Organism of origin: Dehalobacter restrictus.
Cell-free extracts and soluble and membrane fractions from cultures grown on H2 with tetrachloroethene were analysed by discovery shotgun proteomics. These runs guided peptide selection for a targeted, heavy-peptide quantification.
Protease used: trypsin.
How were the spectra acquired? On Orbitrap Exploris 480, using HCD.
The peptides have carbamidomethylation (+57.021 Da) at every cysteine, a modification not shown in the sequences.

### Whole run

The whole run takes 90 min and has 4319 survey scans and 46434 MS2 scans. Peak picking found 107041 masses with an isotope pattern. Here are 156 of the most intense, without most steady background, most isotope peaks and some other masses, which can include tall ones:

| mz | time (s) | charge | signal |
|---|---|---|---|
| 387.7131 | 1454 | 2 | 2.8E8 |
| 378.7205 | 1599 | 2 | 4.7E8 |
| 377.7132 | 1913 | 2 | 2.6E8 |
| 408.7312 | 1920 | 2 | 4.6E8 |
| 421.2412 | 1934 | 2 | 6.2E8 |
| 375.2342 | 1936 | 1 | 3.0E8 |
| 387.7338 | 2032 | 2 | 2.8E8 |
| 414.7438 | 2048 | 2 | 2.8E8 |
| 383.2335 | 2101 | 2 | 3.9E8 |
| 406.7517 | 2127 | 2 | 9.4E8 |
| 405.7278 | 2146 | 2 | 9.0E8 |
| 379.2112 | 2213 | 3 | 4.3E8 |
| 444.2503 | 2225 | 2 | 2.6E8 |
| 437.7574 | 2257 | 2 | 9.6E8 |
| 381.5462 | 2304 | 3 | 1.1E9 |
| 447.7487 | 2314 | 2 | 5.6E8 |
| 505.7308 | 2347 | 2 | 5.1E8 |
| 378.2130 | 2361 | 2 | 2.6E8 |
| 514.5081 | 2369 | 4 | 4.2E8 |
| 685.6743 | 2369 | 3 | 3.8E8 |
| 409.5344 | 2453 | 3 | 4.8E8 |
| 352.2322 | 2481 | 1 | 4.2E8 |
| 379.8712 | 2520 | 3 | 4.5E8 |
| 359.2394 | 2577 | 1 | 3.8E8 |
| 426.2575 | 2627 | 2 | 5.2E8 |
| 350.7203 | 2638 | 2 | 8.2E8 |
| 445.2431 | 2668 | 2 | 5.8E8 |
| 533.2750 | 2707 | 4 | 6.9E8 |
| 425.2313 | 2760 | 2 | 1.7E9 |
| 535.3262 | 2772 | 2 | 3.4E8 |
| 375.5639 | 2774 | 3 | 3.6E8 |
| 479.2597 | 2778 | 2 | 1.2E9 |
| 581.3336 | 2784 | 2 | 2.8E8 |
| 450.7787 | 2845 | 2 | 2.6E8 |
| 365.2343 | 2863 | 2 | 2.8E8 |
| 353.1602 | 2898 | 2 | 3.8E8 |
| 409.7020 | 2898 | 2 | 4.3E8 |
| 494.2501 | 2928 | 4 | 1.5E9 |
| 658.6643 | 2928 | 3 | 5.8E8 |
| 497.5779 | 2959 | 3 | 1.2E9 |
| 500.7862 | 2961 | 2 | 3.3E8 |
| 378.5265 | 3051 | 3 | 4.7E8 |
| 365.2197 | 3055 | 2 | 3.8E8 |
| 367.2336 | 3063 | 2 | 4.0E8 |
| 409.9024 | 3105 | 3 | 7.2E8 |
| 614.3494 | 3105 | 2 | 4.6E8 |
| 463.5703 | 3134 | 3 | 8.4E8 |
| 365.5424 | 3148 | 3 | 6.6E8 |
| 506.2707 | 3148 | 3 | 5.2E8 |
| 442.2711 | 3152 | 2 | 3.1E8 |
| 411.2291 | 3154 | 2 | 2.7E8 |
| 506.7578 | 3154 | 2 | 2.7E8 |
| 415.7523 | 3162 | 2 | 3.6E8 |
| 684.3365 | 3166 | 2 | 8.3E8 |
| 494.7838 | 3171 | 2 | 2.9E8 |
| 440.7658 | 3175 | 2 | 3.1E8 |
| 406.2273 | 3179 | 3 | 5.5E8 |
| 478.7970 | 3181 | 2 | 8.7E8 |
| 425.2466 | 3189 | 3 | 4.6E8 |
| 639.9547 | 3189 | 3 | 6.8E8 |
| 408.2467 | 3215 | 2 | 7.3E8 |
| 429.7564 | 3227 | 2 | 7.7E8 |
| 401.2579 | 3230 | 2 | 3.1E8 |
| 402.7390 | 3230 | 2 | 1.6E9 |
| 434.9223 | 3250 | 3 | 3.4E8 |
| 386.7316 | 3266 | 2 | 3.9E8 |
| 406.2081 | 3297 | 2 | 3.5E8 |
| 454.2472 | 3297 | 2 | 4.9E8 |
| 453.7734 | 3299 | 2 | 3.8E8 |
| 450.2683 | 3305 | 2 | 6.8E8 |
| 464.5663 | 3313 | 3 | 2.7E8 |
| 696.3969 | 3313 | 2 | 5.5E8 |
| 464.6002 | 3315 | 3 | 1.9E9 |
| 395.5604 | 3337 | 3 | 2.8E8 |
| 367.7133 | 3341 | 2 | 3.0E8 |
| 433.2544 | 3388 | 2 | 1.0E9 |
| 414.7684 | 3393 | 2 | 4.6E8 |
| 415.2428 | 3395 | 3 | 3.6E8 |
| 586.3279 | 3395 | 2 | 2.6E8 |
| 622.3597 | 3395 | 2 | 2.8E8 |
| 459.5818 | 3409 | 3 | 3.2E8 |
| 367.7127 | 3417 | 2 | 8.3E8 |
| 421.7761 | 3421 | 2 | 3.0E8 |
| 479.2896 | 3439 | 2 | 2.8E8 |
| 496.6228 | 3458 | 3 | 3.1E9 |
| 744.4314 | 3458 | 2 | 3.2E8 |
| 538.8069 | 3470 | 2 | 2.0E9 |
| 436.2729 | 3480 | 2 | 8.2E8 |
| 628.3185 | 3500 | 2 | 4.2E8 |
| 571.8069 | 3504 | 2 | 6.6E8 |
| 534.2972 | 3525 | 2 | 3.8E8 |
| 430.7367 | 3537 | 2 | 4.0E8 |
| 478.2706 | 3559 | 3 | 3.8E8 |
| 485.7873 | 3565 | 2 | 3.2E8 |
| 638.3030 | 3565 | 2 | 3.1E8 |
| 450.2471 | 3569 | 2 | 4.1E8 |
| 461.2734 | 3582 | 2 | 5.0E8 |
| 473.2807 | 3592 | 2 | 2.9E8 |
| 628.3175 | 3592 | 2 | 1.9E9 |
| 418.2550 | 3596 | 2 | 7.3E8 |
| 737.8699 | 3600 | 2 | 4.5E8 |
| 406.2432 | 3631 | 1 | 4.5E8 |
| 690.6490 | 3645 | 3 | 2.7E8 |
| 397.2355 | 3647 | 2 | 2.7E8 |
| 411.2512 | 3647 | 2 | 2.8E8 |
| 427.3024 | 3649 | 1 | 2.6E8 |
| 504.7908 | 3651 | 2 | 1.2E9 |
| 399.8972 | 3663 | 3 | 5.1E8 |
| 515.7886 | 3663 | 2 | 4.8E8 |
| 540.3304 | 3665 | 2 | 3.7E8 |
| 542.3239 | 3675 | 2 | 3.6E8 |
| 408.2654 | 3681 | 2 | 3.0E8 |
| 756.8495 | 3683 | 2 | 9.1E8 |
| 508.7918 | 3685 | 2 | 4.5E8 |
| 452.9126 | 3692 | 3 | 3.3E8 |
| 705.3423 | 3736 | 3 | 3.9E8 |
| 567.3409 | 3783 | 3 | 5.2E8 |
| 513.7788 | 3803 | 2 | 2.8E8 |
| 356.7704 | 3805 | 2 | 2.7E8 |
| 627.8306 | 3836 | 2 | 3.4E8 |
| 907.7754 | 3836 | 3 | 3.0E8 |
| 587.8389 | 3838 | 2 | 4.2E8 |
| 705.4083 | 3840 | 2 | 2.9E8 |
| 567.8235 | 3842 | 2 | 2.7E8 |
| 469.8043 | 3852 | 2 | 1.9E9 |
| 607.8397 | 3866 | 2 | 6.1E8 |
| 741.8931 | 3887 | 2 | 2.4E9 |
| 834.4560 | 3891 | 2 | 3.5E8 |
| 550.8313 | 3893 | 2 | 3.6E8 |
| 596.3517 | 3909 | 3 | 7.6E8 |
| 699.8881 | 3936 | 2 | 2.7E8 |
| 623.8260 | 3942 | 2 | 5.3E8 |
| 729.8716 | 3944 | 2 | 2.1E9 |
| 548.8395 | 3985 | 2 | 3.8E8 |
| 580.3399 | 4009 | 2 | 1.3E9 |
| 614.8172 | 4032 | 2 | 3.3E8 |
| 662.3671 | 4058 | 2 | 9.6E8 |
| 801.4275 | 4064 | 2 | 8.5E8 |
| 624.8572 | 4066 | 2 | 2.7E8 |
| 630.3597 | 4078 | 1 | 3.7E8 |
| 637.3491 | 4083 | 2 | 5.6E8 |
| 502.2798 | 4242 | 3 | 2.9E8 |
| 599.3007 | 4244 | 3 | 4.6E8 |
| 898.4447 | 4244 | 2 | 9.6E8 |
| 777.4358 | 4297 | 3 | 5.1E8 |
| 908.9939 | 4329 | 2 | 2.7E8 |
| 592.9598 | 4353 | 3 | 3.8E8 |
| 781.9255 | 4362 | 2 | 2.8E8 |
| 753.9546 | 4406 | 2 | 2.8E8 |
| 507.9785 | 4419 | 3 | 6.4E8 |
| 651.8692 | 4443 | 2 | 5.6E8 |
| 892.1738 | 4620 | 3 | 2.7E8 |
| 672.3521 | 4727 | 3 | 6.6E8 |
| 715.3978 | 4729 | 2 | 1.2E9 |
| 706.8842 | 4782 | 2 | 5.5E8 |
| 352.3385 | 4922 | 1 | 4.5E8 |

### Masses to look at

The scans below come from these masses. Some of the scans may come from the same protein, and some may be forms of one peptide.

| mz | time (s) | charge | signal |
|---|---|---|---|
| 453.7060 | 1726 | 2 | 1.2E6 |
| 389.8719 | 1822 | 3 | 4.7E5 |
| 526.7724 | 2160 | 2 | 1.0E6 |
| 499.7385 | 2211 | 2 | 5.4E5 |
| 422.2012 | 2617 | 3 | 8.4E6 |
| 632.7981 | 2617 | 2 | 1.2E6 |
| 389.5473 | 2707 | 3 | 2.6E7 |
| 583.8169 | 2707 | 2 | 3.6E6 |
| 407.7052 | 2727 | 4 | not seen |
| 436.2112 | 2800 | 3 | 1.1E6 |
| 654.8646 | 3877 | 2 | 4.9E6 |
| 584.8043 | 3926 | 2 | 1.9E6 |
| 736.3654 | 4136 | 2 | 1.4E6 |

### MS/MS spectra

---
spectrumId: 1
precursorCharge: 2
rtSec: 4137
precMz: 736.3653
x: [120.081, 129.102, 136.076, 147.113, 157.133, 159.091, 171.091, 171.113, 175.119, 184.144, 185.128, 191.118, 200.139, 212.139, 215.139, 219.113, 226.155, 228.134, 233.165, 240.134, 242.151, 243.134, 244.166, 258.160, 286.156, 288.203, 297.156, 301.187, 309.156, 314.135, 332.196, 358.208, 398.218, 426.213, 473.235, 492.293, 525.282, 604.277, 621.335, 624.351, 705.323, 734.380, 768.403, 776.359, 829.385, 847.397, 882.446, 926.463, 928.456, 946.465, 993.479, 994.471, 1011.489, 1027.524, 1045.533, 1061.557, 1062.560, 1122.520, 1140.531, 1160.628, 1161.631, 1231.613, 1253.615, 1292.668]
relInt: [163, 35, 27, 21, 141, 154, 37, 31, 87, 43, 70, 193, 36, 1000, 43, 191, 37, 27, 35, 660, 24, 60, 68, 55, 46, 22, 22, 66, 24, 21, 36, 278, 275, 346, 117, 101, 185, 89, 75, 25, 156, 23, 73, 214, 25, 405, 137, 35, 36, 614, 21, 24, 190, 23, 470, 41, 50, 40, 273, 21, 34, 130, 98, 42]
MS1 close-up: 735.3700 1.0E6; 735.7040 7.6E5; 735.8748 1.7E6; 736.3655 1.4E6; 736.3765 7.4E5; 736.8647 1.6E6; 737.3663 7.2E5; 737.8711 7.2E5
Peak assignments:
120.08 imm F
175.12 y1
191.12 a2
219.11 b2
288.20 y2
332.20 b3
492.29 y4
621.34 y5
768.40 y6
882.45 y7
993.48 y8-H2O
994.47 y8-NH3
1011.49 y8
1122.52 y9-H2O
1140.53 y9
1253.62 y10
Likeliest peptide: AFIEENFEGFIR 0.99

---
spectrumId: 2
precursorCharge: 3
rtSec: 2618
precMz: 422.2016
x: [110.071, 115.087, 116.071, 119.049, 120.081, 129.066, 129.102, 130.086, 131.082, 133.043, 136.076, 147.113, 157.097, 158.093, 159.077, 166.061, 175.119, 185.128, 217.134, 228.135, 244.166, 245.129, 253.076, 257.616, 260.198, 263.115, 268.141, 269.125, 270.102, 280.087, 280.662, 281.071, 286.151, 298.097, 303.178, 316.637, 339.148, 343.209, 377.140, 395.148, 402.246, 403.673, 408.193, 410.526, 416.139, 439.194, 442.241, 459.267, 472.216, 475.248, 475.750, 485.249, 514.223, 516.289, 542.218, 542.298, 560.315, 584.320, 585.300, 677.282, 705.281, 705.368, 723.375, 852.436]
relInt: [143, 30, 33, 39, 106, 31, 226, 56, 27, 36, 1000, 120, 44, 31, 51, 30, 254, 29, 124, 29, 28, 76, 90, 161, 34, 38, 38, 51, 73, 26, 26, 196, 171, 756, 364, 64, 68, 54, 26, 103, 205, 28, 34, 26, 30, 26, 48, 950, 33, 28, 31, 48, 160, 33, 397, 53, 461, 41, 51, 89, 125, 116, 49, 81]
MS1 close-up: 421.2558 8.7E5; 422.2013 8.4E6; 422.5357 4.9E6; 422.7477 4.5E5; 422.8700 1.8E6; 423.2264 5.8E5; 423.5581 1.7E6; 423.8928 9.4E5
Peak assignments:
110.07 imm H
120.08 imm F
129.10 internal GV-CO
131.08 internal TG-CO
133.04 a1
136.08 imm Y
157.10 internal GV
158.09 y1-NH3
159.08 internal TG
175.12 y1
217.13 internal PF-CO
228.14 internal VQ
245.13 internal PF
270.10 a2
280.09 b2-H2O
280.66 y5++
286.15 y2-NH3
298.10 b2
303.18 y2
377.14 b3-H2O
395.15 b3
402.25 y3
408.19 internal PFY
442.24 y4-NH3
459.27 y4
475.25 y8-H2O++
475.75 y8-H2O++ iso1
514.22 a4
542.22 b4
560.32 y5
677.28 a5
705.28 b5
705.37 y6-H2O
723.38 y6
852.44 y7-H2O
Likeliest peptide: CHPFYTGVQR 0.99

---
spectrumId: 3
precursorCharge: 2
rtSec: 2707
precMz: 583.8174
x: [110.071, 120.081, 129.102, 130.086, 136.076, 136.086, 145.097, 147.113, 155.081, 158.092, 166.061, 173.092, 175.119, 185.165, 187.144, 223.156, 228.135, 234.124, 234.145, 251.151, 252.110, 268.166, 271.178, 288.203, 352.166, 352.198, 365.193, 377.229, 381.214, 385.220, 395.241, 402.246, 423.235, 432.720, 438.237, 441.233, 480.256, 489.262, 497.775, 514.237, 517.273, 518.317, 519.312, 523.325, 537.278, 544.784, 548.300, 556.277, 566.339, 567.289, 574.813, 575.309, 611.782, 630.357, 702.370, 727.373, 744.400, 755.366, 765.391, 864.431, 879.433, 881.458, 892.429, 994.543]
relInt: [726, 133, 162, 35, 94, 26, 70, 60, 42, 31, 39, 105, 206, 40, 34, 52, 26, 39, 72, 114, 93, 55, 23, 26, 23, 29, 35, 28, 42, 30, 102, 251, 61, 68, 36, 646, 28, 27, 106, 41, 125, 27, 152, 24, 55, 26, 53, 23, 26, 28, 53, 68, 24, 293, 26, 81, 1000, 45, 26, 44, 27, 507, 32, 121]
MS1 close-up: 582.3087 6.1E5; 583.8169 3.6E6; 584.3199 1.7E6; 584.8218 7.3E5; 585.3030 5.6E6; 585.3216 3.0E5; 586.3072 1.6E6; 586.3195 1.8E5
Peak assignments:
110.07 imm H
145.10 a2
155.08 b2-H2O
158.09 y1-NH3
173.09 b2
175.12 y1
223.16 internal LH-CO
228.14 internal NL
251.15 internal LH
252.11 internal HN
268.17 b3-H2O
271.18 y2-NH3
288.20 y2
352.20 internal TLH
365.19 internal LHN
385.22 y3-NH3
395.24 a4
402.25 y3
423.24 b4
432.72 y7-NH3++
441.23 y7++
489.26 y8-NH3++
497.78 y8++
517.27 y4
537.28 b5
548.30 y9++
574.81 precursor-H2O++
575.31 precursor-NH3++
630.36 y5
727.37 y6-NH3
744.40 y6
765.39 b7
864.43 y7-NH3
879.43 b8
881.46 y7
994.54 y8
Likeliest peptide: ATLHNLDNIR 0.99

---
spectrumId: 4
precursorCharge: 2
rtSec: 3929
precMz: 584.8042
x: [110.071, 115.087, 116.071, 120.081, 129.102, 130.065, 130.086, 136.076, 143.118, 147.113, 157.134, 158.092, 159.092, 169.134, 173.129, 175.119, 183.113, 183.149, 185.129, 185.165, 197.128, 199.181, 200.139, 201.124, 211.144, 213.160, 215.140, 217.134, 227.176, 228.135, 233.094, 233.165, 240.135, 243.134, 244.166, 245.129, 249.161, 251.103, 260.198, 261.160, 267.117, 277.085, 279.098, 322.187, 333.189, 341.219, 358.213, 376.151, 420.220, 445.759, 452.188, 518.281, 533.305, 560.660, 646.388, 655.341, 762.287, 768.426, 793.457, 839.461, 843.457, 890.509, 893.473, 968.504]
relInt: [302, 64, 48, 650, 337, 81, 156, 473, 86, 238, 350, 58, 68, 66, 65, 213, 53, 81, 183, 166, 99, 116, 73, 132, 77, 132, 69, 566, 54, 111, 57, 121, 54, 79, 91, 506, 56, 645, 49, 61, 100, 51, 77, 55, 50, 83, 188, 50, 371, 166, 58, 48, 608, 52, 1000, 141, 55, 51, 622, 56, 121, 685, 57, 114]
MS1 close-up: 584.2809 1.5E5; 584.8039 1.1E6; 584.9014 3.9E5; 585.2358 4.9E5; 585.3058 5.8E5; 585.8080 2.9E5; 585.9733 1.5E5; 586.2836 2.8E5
Peak assignments:
120.08 imm F
136.08 imm Y
158.09 y1-NH3
173.13 internal LS-CO
175.12 y1
183.11 internal LS-H2O
199.18 internal LL-CO
201.12 internal LS
217.13 internal PF-CO
227.18 internal LL
233.17 internal FL-CO
245.13 internal PF
251.10 a2
261.16 internal FL
279.10 b2
333.19 y3
358.21 internal PFL
376.15 b3
420.22 y4
445.76 y8++
518.28 y9-H2O++
533.31 y5
646.39 y6
793.46 y7
890.51 y8
Likeliest peptide: DYPFLLSTGR 0.99
Apparently also in the isolation window: MNM[Oxidation]EFIEAIHELEK, charge 3, m/z 583.95; its peaks: y1 147.11, y5 655.34, y6 768.43, y7 839.46, y8 968.50

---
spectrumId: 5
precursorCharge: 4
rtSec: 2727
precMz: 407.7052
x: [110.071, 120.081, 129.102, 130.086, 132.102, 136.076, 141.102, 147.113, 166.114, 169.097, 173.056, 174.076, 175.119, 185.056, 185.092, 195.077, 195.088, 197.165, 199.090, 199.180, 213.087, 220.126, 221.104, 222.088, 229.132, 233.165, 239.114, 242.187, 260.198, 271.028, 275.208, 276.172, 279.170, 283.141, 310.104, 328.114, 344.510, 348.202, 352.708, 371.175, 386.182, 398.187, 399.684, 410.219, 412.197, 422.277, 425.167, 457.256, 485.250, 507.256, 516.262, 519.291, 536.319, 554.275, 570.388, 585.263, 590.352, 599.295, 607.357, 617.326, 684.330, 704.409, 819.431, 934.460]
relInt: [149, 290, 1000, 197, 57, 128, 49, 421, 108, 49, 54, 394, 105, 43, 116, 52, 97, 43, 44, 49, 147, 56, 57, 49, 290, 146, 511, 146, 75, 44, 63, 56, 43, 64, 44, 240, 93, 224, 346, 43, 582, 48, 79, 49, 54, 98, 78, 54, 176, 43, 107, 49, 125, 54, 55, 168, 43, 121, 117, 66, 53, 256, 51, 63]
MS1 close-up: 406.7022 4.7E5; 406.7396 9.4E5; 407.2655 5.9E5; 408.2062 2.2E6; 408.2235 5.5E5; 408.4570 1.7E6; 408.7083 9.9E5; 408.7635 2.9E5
Peak assignments: nothing assigned
Likeliest peptide: unidentified

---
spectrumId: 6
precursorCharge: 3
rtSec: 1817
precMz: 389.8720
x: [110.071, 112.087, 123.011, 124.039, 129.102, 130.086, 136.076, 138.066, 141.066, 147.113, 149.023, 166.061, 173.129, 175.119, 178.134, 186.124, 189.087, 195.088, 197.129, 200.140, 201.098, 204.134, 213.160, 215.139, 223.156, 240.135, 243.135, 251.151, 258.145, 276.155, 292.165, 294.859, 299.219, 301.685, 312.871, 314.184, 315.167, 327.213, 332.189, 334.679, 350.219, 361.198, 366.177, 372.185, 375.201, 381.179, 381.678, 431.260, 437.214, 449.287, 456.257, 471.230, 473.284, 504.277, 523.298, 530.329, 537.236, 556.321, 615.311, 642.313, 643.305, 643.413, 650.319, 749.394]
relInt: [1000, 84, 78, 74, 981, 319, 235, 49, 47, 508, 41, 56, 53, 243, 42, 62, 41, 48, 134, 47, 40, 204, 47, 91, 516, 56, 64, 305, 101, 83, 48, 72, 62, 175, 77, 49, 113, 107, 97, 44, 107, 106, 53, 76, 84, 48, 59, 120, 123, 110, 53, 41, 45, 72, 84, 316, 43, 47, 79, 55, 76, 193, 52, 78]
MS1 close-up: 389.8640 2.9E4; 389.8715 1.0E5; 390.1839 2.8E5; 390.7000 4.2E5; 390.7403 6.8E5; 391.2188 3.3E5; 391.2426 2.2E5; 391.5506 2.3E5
Peak assignments: nothing assigned
Likeliest peptide: unknown

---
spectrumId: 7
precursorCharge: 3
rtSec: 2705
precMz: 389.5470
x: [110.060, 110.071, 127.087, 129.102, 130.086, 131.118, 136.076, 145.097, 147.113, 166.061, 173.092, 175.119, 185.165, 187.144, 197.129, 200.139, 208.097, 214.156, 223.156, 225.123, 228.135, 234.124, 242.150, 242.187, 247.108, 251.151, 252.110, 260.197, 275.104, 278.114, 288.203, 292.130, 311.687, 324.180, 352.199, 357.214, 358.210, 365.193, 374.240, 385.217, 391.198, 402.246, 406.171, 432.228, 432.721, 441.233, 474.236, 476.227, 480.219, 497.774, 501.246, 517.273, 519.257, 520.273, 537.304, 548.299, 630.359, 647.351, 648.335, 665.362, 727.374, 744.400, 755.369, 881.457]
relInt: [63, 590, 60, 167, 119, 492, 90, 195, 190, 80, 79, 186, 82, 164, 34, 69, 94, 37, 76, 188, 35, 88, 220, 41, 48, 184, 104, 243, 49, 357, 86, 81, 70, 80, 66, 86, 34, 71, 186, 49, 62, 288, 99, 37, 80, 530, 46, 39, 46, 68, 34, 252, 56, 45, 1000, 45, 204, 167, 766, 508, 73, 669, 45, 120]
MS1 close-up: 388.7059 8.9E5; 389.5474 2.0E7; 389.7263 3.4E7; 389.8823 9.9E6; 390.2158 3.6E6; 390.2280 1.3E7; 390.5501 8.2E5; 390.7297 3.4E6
Same neutral mass as scan 3, in a different charge state and at about the same time. Recurring here: that scan's y3, y4, y5, y6, y7, y7++, y8++ and y9++.
Peak assignments:
110.07 imm H
145.10 a2
173.09 b2
175.12 y1
288.20 y2
352.20 internal TLH
365.19 internal LHN
385.22 y3-NH3
402.25 y3
432.23 y7-H2O++
432.72 y7-NH3++
441.23 y7++
480.22 internal HNLD
497.77 y8++
517.27 y4
548.30 y9++
630.36 y5
727.37 y6-NH3
744.40 y6
881.46 y7
Likeliest peptide: ATLHNLDNIR 0.99

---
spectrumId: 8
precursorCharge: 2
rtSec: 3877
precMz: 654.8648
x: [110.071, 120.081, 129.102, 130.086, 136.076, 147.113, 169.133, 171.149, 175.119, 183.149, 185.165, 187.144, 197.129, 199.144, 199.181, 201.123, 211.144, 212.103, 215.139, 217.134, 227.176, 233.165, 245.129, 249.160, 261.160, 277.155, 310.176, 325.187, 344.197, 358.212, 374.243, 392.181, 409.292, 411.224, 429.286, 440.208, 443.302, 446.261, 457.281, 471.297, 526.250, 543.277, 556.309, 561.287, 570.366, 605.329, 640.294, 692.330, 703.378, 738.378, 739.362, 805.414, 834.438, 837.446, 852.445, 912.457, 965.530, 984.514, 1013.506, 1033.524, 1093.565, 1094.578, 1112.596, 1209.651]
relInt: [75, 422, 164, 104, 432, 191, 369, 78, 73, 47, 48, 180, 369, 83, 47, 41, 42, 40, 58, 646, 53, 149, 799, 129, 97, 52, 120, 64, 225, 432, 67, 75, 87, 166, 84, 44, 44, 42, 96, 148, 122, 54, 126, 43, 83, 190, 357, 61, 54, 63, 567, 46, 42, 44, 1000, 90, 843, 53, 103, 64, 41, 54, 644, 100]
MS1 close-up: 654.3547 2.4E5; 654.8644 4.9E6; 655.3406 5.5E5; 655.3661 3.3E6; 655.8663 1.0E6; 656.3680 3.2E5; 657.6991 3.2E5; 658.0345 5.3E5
Peak assignments:
120.08 imm F
129.10 y1-H2O
130.09 y1-NH3
136.08 imm Y
147.11 y1
169.13 a2
197.13 b2
199.18 internal IL-CO
217.13 internal PF-CO
227.18 internal IL
233.17 internal FI-CO
245.13 internal PF
261.16 internal FI
310.18 y2
344.20 b3
358.21 internal PFI
374.24 internal FIL
411.22 y3
429.29 a4
457.28 b4
471.30 internal PFIL
526.25 y4
570.37 b5
605.33 y10++
640.29 y5
739.36 y6
834.44 y7-H2O
852.45 y7
965.53 y8
1094.58 y9-H2O
1112.60 y9
1209.65 y10
Likeliest peptide: VPFILVNDTYK 0.99

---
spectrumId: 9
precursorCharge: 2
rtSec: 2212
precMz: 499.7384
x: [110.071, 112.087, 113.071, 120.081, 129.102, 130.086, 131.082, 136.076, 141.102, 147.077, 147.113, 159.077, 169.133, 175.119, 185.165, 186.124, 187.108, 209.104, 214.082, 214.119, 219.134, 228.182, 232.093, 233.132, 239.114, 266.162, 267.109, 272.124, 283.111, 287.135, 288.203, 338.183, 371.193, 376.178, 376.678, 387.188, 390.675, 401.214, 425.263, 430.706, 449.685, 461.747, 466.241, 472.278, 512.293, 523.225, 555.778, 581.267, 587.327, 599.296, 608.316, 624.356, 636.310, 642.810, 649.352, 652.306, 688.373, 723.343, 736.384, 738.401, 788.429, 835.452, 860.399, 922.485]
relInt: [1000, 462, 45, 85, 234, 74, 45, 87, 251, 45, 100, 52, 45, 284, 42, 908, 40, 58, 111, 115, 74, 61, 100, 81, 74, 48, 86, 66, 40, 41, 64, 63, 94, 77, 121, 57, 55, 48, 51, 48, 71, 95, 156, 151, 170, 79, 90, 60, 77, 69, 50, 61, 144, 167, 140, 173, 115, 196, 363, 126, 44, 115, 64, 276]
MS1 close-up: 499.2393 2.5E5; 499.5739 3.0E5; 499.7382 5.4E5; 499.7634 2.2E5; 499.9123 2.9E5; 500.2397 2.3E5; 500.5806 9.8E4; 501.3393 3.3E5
Peak assignments:
112.09 imm R-NH3
136.08 imm Y
175.12 y1
283.11 a2
288.20 y2
512.29 y4-H2O
587.33 y5
688.37 y6
Likeliest peptide: M[Oxidation]YTGNQLR 0.30

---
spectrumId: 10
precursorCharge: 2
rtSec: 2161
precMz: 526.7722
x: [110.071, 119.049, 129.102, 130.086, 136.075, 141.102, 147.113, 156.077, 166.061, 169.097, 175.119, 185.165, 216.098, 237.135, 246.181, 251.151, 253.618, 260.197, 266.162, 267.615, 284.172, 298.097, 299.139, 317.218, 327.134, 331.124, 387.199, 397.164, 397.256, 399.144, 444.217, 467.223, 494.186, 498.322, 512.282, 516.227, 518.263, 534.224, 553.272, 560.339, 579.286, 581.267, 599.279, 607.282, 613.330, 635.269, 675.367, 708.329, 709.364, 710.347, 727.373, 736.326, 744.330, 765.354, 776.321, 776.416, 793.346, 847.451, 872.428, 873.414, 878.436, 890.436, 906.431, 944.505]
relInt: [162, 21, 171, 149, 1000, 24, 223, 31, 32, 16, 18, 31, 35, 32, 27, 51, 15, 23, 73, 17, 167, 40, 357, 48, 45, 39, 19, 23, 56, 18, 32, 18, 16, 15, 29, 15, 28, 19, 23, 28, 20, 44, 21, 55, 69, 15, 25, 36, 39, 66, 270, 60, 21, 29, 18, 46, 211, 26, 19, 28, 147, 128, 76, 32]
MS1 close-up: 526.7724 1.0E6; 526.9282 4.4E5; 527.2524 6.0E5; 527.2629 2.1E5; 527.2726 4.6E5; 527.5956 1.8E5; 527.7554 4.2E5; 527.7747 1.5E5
Peak assignments:
129.10 y1-H2O
130.09 y1-NH3
136.08 imm Y
147.11 y1
260.20 y2
317.22 y3
387.20 b3
444.22 b4
518.26 precursor-NH3++
579.29 a5
607.28 b5
708.33 a6
736.33 b6
765.35 a7
776.32 b7-NH3
793.35 b7
878.44 a8
906.43 b8
Likeliest peptide: RTEGYEGLK 0.99
Apparently also in the isolation window: YYNTDIHK, charge 2, m/z 527.25; its peaks: y2 284.17, b2 327.13, y3 397.26, y4 512.28, y5 613.33, y6 727.37, y7 890.44

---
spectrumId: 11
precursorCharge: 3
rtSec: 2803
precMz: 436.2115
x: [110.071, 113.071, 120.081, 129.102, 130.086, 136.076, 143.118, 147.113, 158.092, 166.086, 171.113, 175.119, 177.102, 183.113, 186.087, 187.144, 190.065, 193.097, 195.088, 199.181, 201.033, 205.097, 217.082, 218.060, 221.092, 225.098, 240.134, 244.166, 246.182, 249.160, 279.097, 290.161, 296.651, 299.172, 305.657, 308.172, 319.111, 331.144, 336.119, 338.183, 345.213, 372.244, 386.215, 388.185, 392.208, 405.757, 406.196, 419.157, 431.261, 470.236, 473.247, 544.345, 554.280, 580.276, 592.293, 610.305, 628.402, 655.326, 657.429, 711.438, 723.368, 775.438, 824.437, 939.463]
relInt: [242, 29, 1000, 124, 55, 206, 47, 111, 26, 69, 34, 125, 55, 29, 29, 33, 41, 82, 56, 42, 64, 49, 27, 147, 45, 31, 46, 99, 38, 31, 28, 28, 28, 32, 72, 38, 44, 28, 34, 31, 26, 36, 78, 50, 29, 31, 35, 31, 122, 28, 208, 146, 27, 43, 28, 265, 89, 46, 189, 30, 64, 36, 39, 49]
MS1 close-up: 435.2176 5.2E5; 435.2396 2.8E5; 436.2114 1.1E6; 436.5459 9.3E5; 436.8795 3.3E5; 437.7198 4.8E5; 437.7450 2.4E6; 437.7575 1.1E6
Peak assignments:
110.07 imm H
120.08 imm F
136.08 imm Y
158.09 y1-NH3
175.12 y1
177.10 a2
193.10 internal GY-CO
205.10 b2
217.08 internal DT
221.09 internal GY
225.10 internal HS
279.10 internal YD
296.65 y5-H2O++
305.66 y5++
336.12 internal GYD
338.18 internal IHS
386.22 y3
470.24 y8++
473.25 y4
580.28 y10++
592.29 y5-H2O
610.31 y5
824.44 y7
939.46 y8
Likeliest peptide: FGYDTIHSPNR 0.99

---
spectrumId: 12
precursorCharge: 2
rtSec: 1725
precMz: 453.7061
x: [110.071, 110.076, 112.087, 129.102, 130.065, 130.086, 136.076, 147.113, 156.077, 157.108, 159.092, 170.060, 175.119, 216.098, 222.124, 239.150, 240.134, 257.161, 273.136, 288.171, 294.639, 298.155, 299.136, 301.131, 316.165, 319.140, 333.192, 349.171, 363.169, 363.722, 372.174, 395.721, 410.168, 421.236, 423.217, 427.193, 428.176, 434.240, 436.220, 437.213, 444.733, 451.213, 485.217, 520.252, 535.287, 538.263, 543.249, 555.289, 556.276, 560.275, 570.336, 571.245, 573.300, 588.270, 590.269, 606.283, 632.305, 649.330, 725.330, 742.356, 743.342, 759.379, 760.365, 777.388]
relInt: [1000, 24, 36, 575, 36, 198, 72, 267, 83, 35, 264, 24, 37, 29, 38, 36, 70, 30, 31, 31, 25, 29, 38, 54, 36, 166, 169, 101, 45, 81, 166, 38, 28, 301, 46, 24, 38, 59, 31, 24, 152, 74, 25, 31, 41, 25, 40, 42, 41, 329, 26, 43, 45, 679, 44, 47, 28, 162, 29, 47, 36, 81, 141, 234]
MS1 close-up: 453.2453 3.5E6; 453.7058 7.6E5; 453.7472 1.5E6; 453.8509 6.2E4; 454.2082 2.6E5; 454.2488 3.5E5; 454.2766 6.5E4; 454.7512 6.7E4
Peak assignments: nothing assigned
Likeliest peptide: not identified
A peptide near this m/z would explain some peaks: KQNTTWK, charge 2, m/z 453.25; its peaks: y1 147.11, b2 257.16, y2 333.19, y3 434.24, y4 535.29, b5 573.30, y5 649.33, b6 759.38, y6 777.39

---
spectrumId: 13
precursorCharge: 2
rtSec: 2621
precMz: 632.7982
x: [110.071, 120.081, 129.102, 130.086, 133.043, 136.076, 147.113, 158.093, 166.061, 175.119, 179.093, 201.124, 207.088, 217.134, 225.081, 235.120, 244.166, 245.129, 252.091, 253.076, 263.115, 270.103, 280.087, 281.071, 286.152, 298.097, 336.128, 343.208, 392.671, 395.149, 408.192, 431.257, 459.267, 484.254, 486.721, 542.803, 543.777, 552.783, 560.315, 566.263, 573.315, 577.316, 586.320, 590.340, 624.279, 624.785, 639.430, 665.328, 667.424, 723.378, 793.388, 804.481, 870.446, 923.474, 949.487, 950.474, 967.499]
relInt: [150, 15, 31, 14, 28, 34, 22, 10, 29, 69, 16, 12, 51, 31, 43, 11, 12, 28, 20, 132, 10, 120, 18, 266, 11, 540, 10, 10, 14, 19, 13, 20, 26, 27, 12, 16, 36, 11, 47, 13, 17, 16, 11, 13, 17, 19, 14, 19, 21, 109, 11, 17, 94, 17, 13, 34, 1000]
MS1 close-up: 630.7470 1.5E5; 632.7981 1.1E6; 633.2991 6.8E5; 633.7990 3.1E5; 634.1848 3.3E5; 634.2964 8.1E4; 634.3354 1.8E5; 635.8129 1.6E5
Same neutral mass as scan 2, in a different charge state and at about the same time. Shared peaks include scan 2's b2, b3, y1, y4, y5 and y6.
Peak assignments:
110.07 imm H
120.08 imm F
133.04 a1
136.08 imm Y
158.09 y1-NH3
175.12 y1
217.13 internal PF-CO
235.12 internal HP
245.13 internal PF
270.10 a2
280.09 b2-H2O
286.15 y2-NH3
298.10 b2
395.15 b3
408.19 internal PFY
459.27 y4
484.25 y8++
543.78 y9-H2O++
552.78 y9++
560.32 y5
566.26 internal PFYTG
624.28 precursor-NH3++
624.79 precursor-NH3++ iso1
665.33 internal PFYTGV
723.38 y6
870.45 y7
949.49 y8-H2O
950.47 y8-NH3
967.50 y8
Likeliest peptide: CHPFYTGVQR 0.99

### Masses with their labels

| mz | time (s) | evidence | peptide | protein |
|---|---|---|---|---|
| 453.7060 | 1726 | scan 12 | unknown | - |
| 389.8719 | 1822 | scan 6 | unknown | - |
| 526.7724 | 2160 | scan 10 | RTEGYEGLK | Formate dehydrogenase subunit alpha (A0A857DLQ1) |
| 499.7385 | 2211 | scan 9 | M[Oxidation]YTGNQLR (only a guess) | - |
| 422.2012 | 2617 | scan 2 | CHPFYTGVQR | - |
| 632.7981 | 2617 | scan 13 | CHPFYTGVQR | - |
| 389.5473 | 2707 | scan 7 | ATLHNLDNIR | - |
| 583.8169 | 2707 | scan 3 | ATLHNLDNIR | - |
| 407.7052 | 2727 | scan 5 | unknown | - |
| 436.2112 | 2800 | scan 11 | FGYDTIHSPNR | Formate dehydrogenase subunit alpha (A0A857DLQ1) |
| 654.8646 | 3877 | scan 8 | VPFILVNDTYK | gpmI |
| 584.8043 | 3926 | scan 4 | DYPFLLSTGR | Formate dehydrogenase subunit alpha (A0A857DLQ1) |
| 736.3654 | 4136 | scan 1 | AFIEENFEGFIR | gpmI |

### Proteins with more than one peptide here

- Scans 1 and 8: 2 peptides of 2,3-bisphosphoglycerate-independent phosphoglycerate mutase (gpmI, A0A857DNW6). These scans cover residues 274-285 and 469-479 of its 516 residues.
- Scans 4, 10 and 11: 3 peptides of Formate dehydrogenase subunit alpha (GQ588_11965, A0A857DLQ1). These scans cover residues 267-277, 461-469 and 779-788 of its 891 residues.